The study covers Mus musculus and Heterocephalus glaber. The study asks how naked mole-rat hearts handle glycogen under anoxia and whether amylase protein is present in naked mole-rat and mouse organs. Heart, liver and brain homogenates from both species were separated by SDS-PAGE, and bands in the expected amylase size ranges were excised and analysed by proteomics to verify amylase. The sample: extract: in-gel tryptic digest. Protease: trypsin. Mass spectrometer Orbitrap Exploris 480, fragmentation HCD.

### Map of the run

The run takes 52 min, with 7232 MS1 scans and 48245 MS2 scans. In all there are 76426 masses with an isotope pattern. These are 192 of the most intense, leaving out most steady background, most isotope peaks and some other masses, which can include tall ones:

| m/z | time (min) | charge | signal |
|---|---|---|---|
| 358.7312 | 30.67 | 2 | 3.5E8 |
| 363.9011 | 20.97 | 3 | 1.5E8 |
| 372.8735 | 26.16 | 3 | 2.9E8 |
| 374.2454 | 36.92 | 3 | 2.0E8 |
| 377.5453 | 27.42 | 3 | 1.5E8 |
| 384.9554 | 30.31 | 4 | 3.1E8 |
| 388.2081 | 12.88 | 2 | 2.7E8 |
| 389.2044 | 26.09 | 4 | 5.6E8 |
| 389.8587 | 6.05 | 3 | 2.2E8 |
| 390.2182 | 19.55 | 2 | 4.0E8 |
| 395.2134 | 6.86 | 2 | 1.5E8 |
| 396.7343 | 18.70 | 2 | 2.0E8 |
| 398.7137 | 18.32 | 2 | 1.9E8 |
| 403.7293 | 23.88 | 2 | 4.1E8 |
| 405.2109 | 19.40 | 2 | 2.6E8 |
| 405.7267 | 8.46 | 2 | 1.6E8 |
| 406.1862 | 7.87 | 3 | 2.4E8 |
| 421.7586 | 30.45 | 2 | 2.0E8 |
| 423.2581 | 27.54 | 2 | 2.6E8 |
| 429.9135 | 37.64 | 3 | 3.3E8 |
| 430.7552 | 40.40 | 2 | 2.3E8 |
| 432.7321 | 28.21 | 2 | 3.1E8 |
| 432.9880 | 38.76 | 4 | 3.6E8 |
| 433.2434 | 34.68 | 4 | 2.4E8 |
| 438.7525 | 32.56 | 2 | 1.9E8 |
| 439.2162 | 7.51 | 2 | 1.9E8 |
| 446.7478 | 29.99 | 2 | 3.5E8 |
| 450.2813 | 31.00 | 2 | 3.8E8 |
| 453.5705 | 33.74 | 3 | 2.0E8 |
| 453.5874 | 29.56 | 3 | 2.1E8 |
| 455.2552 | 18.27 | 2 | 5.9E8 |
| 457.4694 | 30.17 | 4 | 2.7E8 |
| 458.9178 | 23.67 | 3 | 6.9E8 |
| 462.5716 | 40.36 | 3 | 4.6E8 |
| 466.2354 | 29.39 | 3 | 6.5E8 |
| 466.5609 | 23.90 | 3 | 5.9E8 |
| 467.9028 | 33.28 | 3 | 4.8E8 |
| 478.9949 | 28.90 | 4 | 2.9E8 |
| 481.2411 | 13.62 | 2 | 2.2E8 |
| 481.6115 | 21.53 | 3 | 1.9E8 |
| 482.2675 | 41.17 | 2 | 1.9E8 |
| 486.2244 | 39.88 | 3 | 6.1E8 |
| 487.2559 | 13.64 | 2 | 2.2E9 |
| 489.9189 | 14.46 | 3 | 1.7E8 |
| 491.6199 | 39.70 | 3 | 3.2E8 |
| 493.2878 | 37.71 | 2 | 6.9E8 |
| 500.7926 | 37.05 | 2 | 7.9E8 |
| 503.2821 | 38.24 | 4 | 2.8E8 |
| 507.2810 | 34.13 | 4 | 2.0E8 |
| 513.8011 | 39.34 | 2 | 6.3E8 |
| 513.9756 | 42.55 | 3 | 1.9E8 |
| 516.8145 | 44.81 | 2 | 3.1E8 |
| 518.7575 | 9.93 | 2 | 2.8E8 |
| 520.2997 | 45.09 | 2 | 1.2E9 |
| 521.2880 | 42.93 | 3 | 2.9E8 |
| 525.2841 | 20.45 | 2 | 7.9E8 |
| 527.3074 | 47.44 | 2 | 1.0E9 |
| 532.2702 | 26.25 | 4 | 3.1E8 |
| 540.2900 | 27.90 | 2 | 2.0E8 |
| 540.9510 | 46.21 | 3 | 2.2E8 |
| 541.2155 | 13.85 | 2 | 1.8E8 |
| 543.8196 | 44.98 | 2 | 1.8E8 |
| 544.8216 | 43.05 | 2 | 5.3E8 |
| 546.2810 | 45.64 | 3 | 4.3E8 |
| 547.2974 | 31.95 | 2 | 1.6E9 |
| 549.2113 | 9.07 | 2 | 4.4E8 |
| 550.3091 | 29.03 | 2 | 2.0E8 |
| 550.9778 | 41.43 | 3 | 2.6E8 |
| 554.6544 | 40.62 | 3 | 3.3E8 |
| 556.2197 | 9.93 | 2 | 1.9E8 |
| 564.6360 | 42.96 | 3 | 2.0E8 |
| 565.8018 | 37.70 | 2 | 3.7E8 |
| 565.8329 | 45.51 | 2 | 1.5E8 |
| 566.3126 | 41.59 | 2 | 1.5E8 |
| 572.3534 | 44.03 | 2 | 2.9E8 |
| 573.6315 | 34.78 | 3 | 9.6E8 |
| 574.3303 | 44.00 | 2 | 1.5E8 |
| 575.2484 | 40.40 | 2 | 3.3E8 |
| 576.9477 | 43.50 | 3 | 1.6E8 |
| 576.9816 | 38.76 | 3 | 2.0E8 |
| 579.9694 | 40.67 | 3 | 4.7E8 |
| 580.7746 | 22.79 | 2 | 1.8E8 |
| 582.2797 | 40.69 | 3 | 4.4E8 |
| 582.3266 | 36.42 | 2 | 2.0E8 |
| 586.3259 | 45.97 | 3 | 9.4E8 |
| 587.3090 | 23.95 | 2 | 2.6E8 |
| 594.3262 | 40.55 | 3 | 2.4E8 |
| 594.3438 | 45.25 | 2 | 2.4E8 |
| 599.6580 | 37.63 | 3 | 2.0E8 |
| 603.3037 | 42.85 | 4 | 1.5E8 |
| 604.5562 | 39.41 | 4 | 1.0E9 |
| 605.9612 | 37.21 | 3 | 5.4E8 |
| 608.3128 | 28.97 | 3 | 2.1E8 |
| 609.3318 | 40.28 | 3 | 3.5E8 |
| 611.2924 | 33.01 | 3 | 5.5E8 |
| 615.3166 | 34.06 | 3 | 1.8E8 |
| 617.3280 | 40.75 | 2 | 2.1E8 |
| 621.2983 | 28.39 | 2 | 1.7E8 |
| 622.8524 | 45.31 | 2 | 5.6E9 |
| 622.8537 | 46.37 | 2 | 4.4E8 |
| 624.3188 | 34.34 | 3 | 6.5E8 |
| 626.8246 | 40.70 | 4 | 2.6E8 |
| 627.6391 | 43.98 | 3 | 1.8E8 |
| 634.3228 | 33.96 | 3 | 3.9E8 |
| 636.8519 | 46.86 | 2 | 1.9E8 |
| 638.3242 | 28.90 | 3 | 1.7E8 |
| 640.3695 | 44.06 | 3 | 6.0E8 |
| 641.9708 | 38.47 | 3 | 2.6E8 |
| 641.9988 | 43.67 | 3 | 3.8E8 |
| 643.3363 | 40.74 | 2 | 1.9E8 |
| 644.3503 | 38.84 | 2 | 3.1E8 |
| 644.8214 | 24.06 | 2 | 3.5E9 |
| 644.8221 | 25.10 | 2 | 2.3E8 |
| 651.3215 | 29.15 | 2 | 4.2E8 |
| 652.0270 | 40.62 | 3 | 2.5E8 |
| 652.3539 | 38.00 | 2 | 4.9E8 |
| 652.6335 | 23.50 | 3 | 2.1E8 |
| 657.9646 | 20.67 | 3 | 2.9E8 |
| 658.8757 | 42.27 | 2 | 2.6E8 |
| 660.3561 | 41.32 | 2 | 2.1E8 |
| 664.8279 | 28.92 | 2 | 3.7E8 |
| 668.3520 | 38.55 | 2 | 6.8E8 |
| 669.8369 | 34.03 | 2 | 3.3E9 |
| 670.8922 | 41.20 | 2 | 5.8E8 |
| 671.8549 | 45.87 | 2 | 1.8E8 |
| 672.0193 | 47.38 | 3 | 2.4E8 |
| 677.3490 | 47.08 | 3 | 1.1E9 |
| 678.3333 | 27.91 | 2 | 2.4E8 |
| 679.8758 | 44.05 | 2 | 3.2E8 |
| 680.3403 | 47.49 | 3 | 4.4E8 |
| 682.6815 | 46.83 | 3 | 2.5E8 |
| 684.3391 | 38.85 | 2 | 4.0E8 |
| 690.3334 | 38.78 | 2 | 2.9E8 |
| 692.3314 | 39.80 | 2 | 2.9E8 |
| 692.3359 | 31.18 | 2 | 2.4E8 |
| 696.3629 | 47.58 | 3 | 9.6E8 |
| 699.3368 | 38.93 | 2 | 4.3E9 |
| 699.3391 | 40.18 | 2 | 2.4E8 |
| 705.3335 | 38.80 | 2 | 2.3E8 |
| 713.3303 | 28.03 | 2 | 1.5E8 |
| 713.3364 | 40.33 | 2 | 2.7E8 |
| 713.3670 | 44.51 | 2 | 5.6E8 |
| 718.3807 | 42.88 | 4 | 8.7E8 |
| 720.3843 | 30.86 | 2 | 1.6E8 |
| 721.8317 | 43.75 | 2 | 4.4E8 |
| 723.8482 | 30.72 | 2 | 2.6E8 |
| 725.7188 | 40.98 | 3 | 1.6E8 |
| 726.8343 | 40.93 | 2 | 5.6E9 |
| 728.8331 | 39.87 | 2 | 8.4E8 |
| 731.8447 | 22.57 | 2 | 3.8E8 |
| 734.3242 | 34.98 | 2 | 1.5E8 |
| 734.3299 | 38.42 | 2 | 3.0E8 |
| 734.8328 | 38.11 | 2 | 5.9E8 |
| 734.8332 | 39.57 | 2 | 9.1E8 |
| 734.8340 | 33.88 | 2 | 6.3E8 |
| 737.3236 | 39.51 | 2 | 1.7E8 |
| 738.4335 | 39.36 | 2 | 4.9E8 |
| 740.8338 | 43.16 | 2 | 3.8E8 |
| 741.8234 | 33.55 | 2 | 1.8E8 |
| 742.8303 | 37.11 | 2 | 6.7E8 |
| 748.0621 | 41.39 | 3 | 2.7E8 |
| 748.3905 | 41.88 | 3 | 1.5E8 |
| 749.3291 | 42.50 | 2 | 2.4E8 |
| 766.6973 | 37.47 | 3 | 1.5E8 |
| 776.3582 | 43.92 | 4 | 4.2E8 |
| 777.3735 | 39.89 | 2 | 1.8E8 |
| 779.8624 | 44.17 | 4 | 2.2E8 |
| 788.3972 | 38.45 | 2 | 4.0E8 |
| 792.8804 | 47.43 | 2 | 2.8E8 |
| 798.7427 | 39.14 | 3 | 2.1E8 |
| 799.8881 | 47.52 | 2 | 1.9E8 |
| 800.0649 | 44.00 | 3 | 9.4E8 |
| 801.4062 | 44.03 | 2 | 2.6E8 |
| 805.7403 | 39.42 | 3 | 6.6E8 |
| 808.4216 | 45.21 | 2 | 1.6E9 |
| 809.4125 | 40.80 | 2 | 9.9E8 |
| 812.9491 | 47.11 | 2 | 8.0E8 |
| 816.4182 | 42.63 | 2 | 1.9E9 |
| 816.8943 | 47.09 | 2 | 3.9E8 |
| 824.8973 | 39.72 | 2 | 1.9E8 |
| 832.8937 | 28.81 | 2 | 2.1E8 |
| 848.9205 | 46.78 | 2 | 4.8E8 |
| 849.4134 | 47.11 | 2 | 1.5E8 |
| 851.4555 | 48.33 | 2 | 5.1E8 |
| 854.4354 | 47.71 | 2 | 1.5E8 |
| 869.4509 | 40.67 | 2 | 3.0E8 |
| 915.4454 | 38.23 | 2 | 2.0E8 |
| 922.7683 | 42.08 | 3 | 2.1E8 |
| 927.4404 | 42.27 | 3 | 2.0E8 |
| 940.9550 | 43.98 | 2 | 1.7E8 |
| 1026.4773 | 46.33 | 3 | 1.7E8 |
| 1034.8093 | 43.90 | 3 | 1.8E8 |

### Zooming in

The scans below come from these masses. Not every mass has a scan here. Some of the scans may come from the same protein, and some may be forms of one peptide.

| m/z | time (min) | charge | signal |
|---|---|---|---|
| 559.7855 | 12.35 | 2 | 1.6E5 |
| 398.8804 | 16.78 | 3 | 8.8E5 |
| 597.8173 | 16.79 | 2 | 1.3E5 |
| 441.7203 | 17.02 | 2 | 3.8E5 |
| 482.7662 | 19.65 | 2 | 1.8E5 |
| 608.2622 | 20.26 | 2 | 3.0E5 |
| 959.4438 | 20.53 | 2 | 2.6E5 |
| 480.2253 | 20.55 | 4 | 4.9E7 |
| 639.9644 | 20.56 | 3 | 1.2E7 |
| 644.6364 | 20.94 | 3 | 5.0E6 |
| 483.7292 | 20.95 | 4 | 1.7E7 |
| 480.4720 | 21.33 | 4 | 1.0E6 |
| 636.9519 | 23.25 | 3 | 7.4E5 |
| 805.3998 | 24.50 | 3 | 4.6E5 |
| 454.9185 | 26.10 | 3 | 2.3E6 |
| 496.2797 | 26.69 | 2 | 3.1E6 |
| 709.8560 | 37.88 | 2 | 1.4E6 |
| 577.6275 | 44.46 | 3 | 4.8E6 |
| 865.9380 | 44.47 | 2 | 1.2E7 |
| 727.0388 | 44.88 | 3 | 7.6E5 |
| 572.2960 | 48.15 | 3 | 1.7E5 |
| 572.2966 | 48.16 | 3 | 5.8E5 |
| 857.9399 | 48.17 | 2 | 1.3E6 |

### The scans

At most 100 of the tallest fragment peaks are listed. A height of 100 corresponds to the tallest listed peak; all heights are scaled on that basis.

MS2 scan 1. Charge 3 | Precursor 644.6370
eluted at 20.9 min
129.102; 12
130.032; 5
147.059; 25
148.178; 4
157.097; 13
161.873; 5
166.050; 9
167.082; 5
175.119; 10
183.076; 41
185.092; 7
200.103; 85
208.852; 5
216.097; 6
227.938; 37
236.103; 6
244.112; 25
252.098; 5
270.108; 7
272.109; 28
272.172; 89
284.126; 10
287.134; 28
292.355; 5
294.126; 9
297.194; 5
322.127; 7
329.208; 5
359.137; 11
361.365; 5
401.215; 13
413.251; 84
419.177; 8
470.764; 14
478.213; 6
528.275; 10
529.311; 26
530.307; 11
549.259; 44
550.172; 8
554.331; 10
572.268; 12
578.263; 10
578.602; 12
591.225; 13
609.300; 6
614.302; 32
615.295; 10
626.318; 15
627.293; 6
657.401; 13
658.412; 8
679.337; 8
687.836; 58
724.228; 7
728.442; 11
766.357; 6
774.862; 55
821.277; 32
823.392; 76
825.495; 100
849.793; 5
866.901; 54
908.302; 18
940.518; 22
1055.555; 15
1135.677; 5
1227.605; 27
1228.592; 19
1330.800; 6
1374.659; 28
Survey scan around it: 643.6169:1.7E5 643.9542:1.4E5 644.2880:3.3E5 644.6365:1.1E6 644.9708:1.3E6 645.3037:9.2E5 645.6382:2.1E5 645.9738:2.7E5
What it could be:
* AQSPC[+71.0371]FGDDDPAKKEPR: probable
From: Secernin-1 (Scrn1, Q9CZC8, Mus musculus)
Assigned peaks:
int SP-CO: 157.097
int SP-H2O: 167.082
y1: 175.119
b2-NH3: 183.076
int SP: 185.092
b2: 200.103
int QS: 216.097
b3-NH3: 270.108
y2: 272.172
int DPA: 284.126
b3: 287.134
int PAK: 297.194
y5^2: 329.208
int SPC[+71.0371]: 359.137
y3: 401.215
y7^2: 413.251
int PC[+71.0371]F: 419.177
y8^2: 470.764
y9^2: 528.275
y4: 529.311
y14^3: 549.259
int PAKKE: 554.331
int PC[+71.0371]FGD: 591.225
y11^2: 614.302
y5: 657.401
y12^2: 687.836
y6: 728.442
b14^2: 766.357
y13^2: 774.862
y14^2: 823.392
y7: 825.495
y15^2: 866.901
y8: 940.518
y9: 1055.555
y11: 1227.605
y12: 1374.659

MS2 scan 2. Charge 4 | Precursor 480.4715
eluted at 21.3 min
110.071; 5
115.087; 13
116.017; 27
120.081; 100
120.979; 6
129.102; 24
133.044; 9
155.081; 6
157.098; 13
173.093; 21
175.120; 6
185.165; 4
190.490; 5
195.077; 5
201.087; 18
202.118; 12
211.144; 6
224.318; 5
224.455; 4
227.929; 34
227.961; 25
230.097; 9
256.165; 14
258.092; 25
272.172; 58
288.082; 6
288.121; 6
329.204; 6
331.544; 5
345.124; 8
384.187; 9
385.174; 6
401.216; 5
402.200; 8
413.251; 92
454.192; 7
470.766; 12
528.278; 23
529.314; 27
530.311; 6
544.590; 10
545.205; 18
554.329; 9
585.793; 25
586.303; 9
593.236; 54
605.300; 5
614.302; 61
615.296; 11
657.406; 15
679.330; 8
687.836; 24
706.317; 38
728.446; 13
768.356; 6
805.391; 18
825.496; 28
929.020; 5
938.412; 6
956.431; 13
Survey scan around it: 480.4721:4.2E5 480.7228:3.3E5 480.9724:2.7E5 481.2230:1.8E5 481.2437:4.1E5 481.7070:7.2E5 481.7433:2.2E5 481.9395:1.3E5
Relative to scan 1, the neutral mass is about 13.03 Da lighter. Recurring here: that scan's y5^2, y6, y7, y7^2, y8^2, y9^2, y11^2 and y12^2.
What it could be:
* AQ[+0.9840]SPC[+57.0215]FGDDDPAKKEPR: secure
From: Secernin-1 (Scrn1, Q9CZC8, Mus musculus)
Assigned peaks:
Imm-F: 120.081
Imm-C(cam): 133.044
a2: 173.093
y1: 175.120
b2: 201.087
int PC[+57.0215]-CO: 230.097
int PC[+57.0215]: 258.092
y2: 272.172
int GDD: 288.082
b3: 288.121
y5^2: 329.204
int SPC[+57.0215]: 345.124
y3-NH3: 384.187
b4: 385.174
y3: 401.216
y7^2: 413.251
y8^2: 470.766
y9^2: 528.278
y4: 529.314
y14^3: 544.590
b5: 545.205
int PAKKE: 554.329
y10^2: 585.793
y11-H2O^2: 605.300
y11^2: 614.302
y5: 657.406
y12-NH3^2: 679.330
y12^2: 687.836
y6: 728.446
y7: 825.496

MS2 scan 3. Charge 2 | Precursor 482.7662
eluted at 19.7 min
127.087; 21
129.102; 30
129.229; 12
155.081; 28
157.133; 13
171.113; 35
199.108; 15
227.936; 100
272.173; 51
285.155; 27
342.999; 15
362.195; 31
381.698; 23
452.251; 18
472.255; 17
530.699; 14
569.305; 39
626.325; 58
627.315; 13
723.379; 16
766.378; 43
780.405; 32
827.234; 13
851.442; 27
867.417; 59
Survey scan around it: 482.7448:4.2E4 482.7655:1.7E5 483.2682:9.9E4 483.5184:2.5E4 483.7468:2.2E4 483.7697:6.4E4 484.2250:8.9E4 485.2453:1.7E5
What it could be:
* LAGPGPAEPR: secure
From: Lysophosphatidylserine lipase ABHD12 (Abhd12, A0AAX6SIG3, Heterocephalus glaber)
Assigned peaks:
int GP-CO: 127.087
int GP: 155.081
a2: 157.133
y2: 272.173
y5^2: 285.155
y7^2: 362.195
y8-H2O^2: 381.698
y4: 472.255
y5: 569.305
y6: 626.325
y7: 723.379
y8: 780.405
y9: 851.442

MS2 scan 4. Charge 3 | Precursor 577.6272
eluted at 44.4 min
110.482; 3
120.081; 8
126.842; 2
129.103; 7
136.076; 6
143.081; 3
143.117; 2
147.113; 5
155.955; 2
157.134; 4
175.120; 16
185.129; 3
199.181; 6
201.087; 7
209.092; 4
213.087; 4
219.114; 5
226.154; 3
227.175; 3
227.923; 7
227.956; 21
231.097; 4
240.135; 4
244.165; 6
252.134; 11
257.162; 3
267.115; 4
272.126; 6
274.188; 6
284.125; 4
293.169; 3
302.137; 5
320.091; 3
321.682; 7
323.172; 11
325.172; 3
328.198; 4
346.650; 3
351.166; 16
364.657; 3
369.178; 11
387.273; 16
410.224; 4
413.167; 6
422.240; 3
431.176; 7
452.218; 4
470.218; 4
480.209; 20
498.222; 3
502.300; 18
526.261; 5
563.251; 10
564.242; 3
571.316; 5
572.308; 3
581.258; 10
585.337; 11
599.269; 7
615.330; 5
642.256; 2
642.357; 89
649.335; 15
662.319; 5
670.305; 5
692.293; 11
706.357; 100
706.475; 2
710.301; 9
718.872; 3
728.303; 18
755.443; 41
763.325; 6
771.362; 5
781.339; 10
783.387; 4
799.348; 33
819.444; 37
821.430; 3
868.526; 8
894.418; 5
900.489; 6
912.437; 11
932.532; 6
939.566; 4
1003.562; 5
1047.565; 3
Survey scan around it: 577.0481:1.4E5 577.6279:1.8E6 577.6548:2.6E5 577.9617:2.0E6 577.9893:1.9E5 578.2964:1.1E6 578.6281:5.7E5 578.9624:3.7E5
What it could be:
* EPAAETEALLGM[+15.9949]DLVR: secure
From: Secernin-1 (Scrn1, Q9CZC8, Mus musculus)
Assigned peaks:
int AA: 143.081
int AL-CO: 157.134
y1: 175.120
int AL: 185.129
int LL-CO: 199.181
int AE: 201.087
b2-H2O: 209.092
int ET-H2O: 213.087
int LL: 227.175
int ET: 231.097
int PAA: 240.135
y2-NH3: 257.162
int AAE: 272.126
y2: 274.188
int AET-H2O: 284.125
int AET: 302.137
int GM[+15.9949]D: 320.091
y5^2: 325.172
b4-H2O: 351.166
b4: 369.178
y3: 387.273
y7^2: 410.224
int AETE: 431.176
b5-H2O: 480.209
b5: 498.222
y4: 502.300
b6-H2O: 581.258
y5-CH4SO: 585.337
b6: 599.269
y6-CH4SO: 642.357
y5: 649.335
y6: 706.357
b7-H2O: 710.301
y7-CH4SO: 755.443
b8-H2O: 781.339
b8: 799.348
y7: 819.444
y8-CH4SO: 868.526
b9-H2O: 894.418
b9: 912.437
y8: 932.532
y9-CH4SO: 939.566
y9: 1003.562

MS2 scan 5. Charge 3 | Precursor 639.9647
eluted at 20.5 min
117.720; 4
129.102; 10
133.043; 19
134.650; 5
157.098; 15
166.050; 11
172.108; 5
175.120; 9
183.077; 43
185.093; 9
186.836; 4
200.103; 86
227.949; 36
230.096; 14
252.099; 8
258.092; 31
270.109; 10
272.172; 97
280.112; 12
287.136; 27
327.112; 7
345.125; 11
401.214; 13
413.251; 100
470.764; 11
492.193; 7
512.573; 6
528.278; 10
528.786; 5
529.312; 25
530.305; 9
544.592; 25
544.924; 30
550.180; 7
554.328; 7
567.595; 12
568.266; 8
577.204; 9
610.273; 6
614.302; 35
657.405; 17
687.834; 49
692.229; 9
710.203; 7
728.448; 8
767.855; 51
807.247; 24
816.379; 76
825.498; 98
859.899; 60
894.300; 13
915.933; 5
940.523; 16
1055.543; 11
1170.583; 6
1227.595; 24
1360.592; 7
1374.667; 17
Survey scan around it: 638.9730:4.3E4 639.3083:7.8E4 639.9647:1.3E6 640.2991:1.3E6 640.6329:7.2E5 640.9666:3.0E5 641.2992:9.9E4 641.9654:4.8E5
Against scan 2, this peptide measures about 0.98 Da lighter. The peaks in common include that scan's y6, y7, y7^2, y8^2, y9^2, y11^2, y12^2 and y14^3. Shifted by that mass: that scan's b2 to 200.103, b3 to 287.136.
What it could be:
* AQSPC[+57.0215]FGDDDPAKKEPR: secure
From: Secernin-1 (Scrn1, Q9CZC8, Mus musculus)
Assigned peaks:
Imm-C(cam): 133.043
int SP-CO: 157.098
a2: 172.108
y1: 175.120
b2-NH3: 183.077
int SP: 185.093
b2: 200.103
int PC[+57.0215]-CO: 230.096
int PC[+57.0215]: 258.092
b3-NH3: 270.109
y2: 272.172
b3: 287.136
int SPC[+57.0215]-H2O: 327.112
int SPC[+57.0215]: 345.125
y3: 401.214
y7^2: 413.251
y8^2: 470.764
int SPC[+57.0215]F: 492.193
y9^2: 528.278
y4: 529.312
y14^3: 544.592
y14^3 iso1: 544.924
int PAKKE: 554.328
y11^2: 614.302
y5: 657.405
y12^2: 687.834
y6: 728.448
y13^2: 767.855
y14^2: 816.379
y7: 825.498
y15^2: 859.899
y8: 940.523
y9: 1055.543
y10: 1170.583
y11: 1227.595
y12: 1374.667

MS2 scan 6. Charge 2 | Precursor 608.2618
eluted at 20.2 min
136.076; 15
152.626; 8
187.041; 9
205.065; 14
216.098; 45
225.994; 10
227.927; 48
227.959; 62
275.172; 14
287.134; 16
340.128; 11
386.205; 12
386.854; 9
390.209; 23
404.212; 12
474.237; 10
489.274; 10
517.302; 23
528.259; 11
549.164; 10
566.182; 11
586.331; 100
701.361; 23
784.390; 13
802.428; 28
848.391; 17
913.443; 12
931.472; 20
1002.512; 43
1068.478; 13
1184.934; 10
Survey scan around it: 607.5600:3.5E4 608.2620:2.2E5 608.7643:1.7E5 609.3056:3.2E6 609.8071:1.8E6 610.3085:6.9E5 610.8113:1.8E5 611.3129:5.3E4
What it could be:
* M[+15.9949]GYM[+15.9949]DPVSQR: secure
From: Splicing factor, proline- and glutamine-rich isoform X1 (Sfpq, A0AAX6TGM5, Heterocephalus glaber)
Assigned peaks:
Imm-Y: 136.076
b2: 205.065
a3: 340.128
y3: 390.209
y4: 489.274
y5: 586.331
y6: 701.361
y7-CH4SO: 784.390
y7: 848.391
y9: 1068.478

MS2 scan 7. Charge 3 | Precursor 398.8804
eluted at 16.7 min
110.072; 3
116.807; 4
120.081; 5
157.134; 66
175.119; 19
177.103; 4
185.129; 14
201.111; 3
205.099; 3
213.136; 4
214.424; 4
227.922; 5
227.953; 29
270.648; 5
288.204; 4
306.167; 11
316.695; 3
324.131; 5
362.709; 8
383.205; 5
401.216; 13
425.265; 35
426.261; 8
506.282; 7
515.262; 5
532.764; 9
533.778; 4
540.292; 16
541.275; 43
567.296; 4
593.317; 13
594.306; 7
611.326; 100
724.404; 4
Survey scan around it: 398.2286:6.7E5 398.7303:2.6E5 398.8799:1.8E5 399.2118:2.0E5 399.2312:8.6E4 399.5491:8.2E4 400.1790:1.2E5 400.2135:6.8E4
What it could be:
* KDVPSGADHLR: probable
* LPREPSNPER: outside chance
More than one peptide fits the precursor and some of the fragments.
From: Vacuolar protein sorting-associated protein 13C isoform X1 (Vps13c, A0AAX6PPC3, Heterocephalus glaber)
Assigned peaks for the first candidate:
Imm-H: 110.072
y1: 175.119
y3^2: 213.136
y4^2: 270.648
y2: 288.204
y5^2: 306.167
int ADH: 324.131
y3: 425.265
y10^2: 533.778
y4: 540.292
y5-H2O: 593.317
y5-NH3: 594.306
y5: 611.326

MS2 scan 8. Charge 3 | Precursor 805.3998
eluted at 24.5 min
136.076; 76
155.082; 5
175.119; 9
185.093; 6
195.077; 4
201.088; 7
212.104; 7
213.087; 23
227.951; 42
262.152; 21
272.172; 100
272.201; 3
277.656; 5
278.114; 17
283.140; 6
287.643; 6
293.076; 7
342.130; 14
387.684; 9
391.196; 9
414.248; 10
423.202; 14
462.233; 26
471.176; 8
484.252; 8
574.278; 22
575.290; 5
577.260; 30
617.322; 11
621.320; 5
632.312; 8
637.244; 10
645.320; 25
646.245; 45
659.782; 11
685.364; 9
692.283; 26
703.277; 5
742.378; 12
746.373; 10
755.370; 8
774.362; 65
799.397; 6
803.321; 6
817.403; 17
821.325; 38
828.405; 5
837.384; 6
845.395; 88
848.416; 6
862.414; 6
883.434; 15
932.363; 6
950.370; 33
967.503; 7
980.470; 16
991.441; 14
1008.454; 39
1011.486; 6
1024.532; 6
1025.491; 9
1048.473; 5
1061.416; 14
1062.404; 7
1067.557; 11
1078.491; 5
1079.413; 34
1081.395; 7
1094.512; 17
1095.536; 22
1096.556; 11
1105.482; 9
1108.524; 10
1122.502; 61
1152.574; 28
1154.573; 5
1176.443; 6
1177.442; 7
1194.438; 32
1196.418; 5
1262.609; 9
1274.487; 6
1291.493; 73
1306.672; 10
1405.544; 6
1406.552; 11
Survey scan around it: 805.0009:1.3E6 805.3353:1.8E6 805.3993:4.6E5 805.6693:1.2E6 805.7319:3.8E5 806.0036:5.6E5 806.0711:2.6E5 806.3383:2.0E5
What it could be:
* LRGDTAAGPGAGAGPGPGAGAAAEPDPR: probable
From: Nucleoredoxin (Nxn, A0AAX6RAX0, Heterocephalus glaber)
Assigned peaks:
y1: 175.119
int GPG: 212.104
y2: 272.172
int AGPG: 283.140
int EPD: 342.130
y4: 484.252
y13-H2O^2: 574.278
b16-NH3^2: 645.320
b7: 685.364
b8: 742.378
y7: 755.370
p-H2O^3: 799.397
y20-NH3^2: 828.405
y9: 883.434
b11: 967.503
y11: 1011.486
b12: 1024.532
a13: 1067.557
b13: 1095.536
y12: 1108.524
b14: 1152.574
y14: 1262.609
b16: 1306.672
Likely interfering peptide: RASVC[+57.0215]AEAYNPDEEEDDAESR (3+, m/z 805.00): y2 262.152, y3 391.196, b4 414.248, y4 462.233, y5 577.260, y6 692.283, b7 774.362, y7 821.325, b8 845.395, y8 950.370, b9 1008.454, y9 1079.413, b10 1122.502, y10 1194.438, y11 1291.493, y12 1405.544

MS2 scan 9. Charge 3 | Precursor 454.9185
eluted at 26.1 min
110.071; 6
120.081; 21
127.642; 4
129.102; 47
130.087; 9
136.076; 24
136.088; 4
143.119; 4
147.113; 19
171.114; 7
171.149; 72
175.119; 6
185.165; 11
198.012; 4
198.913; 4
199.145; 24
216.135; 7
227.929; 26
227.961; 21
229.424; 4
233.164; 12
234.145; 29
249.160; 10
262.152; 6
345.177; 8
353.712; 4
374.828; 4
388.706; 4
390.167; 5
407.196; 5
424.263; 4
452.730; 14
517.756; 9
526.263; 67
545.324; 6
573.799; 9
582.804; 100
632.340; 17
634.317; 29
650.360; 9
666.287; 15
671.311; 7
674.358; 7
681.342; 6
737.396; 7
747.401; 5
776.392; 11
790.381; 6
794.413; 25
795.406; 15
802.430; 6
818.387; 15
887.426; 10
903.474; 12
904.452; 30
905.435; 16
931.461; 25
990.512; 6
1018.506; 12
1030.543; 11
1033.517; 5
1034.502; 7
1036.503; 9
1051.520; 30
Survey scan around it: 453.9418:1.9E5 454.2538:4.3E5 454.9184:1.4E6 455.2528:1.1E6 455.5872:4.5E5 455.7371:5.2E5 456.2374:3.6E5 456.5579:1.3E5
What it could be:
* VVIFQREQESK: secure
From: Serine/threonine-protein phosphatase 2A 55 kDa regulatory subunit B beta isoform (Ppp2r2b, Q6ZWR4, Mus musculus)
Assigned peaks:
Imm-F: 120.081
y1-H2O: 129.102
y1-NH3: 130.087
y1: 147.113
a2: 171.149
b2: 199.145
y2-H2O: 216.135
y2: 234.145
y3-H2O: 345.177
y7^2: 452.730
y8^2: 526.263
int IFQR: 545.324
y9-H2O^2: 573.799
y9^2: 582.804
y10^2: 632.340
y6: 776.392
y7-NH3: 887.426
y7: 904.452
y8-H2O: 1033.517
y8-NH3: 1034.502
y8: 1051.520

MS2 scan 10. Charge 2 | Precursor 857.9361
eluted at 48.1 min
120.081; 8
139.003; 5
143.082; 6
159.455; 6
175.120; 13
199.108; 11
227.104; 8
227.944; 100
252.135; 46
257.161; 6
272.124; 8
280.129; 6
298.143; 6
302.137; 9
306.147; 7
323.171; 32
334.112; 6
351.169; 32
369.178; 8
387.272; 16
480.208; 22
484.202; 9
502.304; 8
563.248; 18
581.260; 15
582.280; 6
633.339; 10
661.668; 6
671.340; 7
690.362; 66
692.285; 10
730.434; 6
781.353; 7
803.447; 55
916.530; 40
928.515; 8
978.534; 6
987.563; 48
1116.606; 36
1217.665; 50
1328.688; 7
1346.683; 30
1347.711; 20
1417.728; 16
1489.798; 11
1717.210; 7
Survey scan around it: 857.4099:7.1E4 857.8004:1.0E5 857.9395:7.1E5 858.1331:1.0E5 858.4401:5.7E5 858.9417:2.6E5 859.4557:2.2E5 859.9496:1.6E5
Compared with scan 4, the neutral mass is about 16.00 Da lighter. Recurring here: scan 4's b4, y1, y3 and y4. Moved by the same mass: that scan's y5 to 633.339, y6 to 690.362, y7 to 803.447, y8 to 916.530, y9 to 987.563.
What it could be:
* EPAAETEALLGMDLVR: secure
From: Secernin-1 (Scrn1, Q9CZC8, Mus musculus)
Assigned peaks:
int AA: 143.082
y1: 175.120
a2: 199.108
b2: 227.104
y2-NH3: 257.161
int AAE: 272.124
b3-H2O: 280.129
b3: 298.143
int AET: 302.137
b4-H2O: 351.169
b4: 369.178
y3: 387.272
b5-H2O: 480.208
y4: 502.304
b6-H2O: 581.260
y5: 633.339
y6: 690.362
y7: 803.447
y8: 916.530
y9: 987.563
y10: 1116.606
y11: 1217.665
y12-H2O: 1328.688
y12: 1346.683
y13: 1417.728

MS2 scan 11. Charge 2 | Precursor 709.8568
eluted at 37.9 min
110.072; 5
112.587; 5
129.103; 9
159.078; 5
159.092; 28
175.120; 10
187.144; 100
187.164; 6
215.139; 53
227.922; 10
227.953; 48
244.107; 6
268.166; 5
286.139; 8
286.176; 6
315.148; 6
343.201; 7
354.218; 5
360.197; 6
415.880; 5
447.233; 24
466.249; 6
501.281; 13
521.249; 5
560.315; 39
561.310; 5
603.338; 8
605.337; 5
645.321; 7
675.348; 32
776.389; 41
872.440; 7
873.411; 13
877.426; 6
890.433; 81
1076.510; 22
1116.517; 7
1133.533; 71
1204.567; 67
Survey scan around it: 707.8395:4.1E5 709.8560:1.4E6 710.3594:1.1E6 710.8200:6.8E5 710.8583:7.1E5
What it could be:
* TLAGWNTDISNAR: secure
From: Adenylosuccinate synthetase isozyme 2 (ADSS, A0A0P6J5Q7, Heterocephalus glaber)
Assigned peaks:
Imm-W: 159.092
y1: 175.120
a2: 187.144
b2: 215.139
int GW: 244.107
b3-H2O: 268.166
b3: 286.176
int AGW: 315.148
b4: 343.201
y3: 360.197
y4: 447.233
y5: 560.315
y6: 675.348
y7: 776.389
y8-NH3: 873.411
y8: 890.433
y9: 1076.510
y10-NH3: 1116.517
y10: 1133.533
y11: 1204.567

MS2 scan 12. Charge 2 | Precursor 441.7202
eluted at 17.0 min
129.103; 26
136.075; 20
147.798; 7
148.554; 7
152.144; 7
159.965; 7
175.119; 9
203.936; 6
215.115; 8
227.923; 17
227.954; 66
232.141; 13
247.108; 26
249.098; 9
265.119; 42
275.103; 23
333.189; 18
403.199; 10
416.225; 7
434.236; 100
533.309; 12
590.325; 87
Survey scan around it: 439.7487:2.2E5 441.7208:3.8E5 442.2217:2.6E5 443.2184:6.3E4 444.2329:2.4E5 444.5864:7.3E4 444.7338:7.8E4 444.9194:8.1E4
What it could be:
* EYGVTTGR: secure
From: Adenylosuccinate synthetase isozyme 2 (ADSS, A0A0P6J5Q7, Heterocephalus glaber)
Assigned peaks:
Imm-Y: 136.075
y1: 175.119
y2-NH3: 215.115
y2: 232.141
a2: 265.119
b2-H2O: 275.103
y3: 333.189
y4-H2O: 416.225
y4: 434.236
y5: 533.309
y6: 590.325

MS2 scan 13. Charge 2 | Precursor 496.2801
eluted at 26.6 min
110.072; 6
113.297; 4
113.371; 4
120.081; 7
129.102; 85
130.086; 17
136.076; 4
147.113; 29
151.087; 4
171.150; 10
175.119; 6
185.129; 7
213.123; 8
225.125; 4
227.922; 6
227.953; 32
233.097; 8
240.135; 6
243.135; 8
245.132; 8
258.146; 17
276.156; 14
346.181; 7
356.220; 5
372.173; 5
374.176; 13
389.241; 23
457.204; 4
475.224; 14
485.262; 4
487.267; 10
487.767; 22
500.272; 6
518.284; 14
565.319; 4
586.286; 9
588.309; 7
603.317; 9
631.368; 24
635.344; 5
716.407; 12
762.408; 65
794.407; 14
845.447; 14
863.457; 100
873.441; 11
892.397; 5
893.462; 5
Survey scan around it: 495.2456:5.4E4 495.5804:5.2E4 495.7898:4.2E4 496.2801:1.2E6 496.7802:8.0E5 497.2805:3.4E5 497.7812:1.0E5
What it could be:
* KTMLELEK: secure
From: Secernin-1 (Scrn1, Q9CZC8, Mus musculus)
Assigned peaks:
y1-H2O: 129.102
y1-NH3: 130.086
y1: 147.113
b2-NH3: 213.123
int LE-H2O: 225.125
int TM: 233.097
int LE: 243.135
int ML: 245.132
y2-H2O: 258.146
y2: 276.156
int TML: 346.181
int LEL: 356.220
int MLE: 374.176
y3: 389.241
int TMLE: 475.224
int LELE: 485.262
p-NH3^2: 487.767
y4-H2O: 500.272
y4: 518.284
b5-NH3: 586.286
b5: 603.317
y5: 631.368
b6: 716.407
y6: 762.408
b7: 845.447
y7: 863.457

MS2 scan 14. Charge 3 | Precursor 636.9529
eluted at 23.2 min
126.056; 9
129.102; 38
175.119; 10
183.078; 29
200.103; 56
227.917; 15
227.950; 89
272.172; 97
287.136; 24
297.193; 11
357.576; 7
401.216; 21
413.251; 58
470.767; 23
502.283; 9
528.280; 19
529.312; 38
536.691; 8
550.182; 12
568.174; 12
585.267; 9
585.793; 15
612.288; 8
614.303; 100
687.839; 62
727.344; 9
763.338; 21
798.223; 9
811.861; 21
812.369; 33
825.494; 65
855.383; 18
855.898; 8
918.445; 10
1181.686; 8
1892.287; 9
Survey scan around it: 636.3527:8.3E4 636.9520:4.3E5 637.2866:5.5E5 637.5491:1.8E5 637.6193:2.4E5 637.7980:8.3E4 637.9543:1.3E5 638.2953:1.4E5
Against scan 5, this peptide measures about 9.04 Da lighter. Shared peaks include that scan's y3, y4, y7, y7^2, y8^2, y9^2, y11^2 and y12^2. Shifted by that mass, divided by the ion's charge: scan 5's y13^2 to 763.338, y14^2 to 811.861, y15^2 to 855.383.
What it could be:
* AQSPC[+47.9847]FGDDDPAKKEPR: probable
From: Secernin-1 (Scrn1, Q9CZC8, Mus musculus)
Assigned peaks:
y1: 175.119
b2-NH3: 183.078
b2: 200.103
y2: 272.172
b3: 287.136
int PAK: 297.193
y3: 401.216
y7^2: 413.251
y8^2: 470.767
y9^2: 528.280
y4: 529.312
int PC[+47.9847]FGD: 568.174
y10^2: 585.793
y11^2: 614.303
y12^2: 687.839
y13^2: 763.338
y14^2: 811.861
y14^2 iso1: 812.369
y7: 825.494
y15^2: 855.383

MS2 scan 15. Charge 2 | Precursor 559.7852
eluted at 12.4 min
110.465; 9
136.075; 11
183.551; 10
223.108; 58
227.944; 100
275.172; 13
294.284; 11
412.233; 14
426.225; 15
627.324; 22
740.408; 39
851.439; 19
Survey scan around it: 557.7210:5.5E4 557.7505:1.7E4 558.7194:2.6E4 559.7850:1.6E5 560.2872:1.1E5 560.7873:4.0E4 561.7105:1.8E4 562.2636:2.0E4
What it could be:
* SYQLSQHQK: secure
From: a variant or close relative of LOW QUALITY PROTEIN: zinc finger protein 850 (LOC101725852, A0AAX6R4E4, Heterocephalus glaber)
Assigned peaks:
Imm-Y: 136.075
a2: 223.108
y2: 275.172
y3: 412.233
y7-NH3^2: 426.225
y5: 627.324
y6: 740.408
y7-NH3: 851.439

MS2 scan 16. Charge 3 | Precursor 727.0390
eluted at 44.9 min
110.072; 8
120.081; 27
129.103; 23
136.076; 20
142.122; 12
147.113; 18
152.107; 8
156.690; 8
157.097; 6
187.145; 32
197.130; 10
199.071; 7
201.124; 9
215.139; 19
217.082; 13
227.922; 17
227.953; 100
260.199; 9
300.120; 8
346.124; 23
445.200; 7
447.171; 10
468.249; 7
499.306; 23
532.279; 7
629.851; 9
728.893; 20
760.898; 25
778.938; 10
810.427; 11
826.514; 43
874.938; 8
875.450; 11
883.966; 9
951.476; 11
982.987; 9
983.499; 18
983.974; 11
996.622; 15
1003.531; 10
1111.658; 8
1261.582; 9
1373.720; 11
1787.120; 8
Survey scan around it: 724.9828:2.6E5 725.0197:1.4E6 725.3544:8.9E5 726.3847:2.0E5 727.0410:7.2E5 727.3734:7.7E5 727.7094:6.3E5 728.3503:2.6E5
What it could be:
* LTSEEVFDM[+15.9949]DGIPRVDVLK: secure
From: Serine/threonine-protein phosphatase 2B catalytic subunit beta isoform (Ppp3cb, P48453, Mus musculus)
Assigned peaks:
Imm-F: 120.081
y1-H2O: 129.103
y1: 147.113
a2: 187.145
b2-H2O: 197.130
b2: 215.139
y2: 260.199
int SEE: 346.124
int TSEE: 447.171
y11^2: 629.851
y13-CH4SO^2: 728.893
y13^2: 760.898
y14^2: 810.427
y7: 826.514
y15^2: 874.938
y17^2: 982.987
y9: 996.622
y10: 1111.658
y12: 1373.720

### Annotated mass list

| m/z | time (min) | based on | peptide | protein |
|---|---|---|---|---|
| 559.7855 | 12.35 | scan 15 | SYQLSQHQK | a variant or close relative of LOW QUALITY PROTEIN: zinc finger protein 850 (A0AAX6R4E4) |
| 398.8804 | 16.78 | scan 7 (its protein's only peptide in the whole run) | KDVPSGADHLR | Vps13c (rests on one peptide) |
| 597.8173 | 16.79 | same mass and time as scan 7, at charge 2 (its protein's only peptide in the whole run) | KDVPSGADHLR | Vps13c (rests on one peptide) |
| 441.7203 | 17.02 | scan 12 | EYGVTTGR | ADSS |
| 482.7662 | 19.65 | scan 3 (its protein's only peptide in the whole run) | LAGPGPAEPR | Abhd12 (rests on one peptide) |
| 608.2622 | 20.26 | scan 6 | M[+15.9949]GYM[+15.9949]DPVSQR | Sfpq |
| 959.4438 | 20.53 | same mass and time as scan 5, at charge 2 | AQSPC[+57.0215]FGDDDPAKKEPR | Scrn1 |
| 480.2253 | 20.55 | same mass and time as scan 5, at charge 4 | AQSPC[+57.0215]FGDDDPAKKEPR | Scrn1 |
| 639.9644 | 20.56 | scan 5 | AQSPC[+57.0215]FGDDDPAKKEPR | Scrn1 |
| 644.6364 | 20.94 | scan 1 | AQSPC[+71.0371]FGDDDPAKKEPR | Scrn1 |
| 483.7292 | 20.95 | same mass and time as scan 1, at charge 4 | AQSPC[+71.0371]FGDDDPAKKEPR | Scrn1 |
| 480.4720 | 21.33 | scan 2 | AQ[+0.9840]SPC[+57.0215]FGDDDPAKKEPR | Scrn1 |
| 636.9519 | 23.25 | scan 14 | AQSPC[+47.9847]FGDDDPAKKEPR | Scrn1 |
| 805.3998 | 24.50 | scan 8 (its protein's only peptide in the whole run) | LRGDTAAGPGAGAGPGPGAGAAAEPDPR | Nxn (rests on one peptide) |
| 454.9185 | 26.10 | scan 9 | VVIFQREQESK | Ppp2r2b |
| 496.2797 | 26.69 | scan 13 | KTMLELEK | Scrn1 |
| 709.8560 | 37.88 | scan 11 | TLAGWNTDISNAR | ADSS |
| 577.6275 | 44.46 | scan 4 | EPAAETEALLGM[+15.9949]DLVR | Scrn1 |
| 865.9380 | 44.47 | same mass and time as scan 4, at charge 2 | EPAAETEALLGM[+15.9949]DLVR | Scrn1 |
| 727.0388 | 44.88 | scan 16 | LTSEEVFDM[+15.9949]DGIPRVDVLK | Ppp3cb |
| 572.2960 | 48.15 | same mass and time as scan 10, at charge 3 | EPAAETEALLGMDLVR | Scrn1 |
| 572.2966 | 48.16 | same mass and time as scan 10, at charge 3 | EPAAETEALLGMDLVR | Scrn1 |
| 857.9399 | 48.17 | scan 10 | EPAAETEALLGMDLVR | Scrn1 |

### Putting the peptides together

- Scans 1, 2, 4, 5, 10, 13 and 14: 3 peptides of Secernin-1 (Scrn1, Q9CZC8, Mus musculus). These scans cover residues 99-114, 320-336 and 370-377 of its 414 residues.
- Scans 11 and 12: 2 peptides of Adenylosuccinate synthetase isozyme 2 (ADSS, A0A0P6J5Q7, Heterocephalus glaber). These scans cover residues 355-362 and 432-444 of its 484 residues.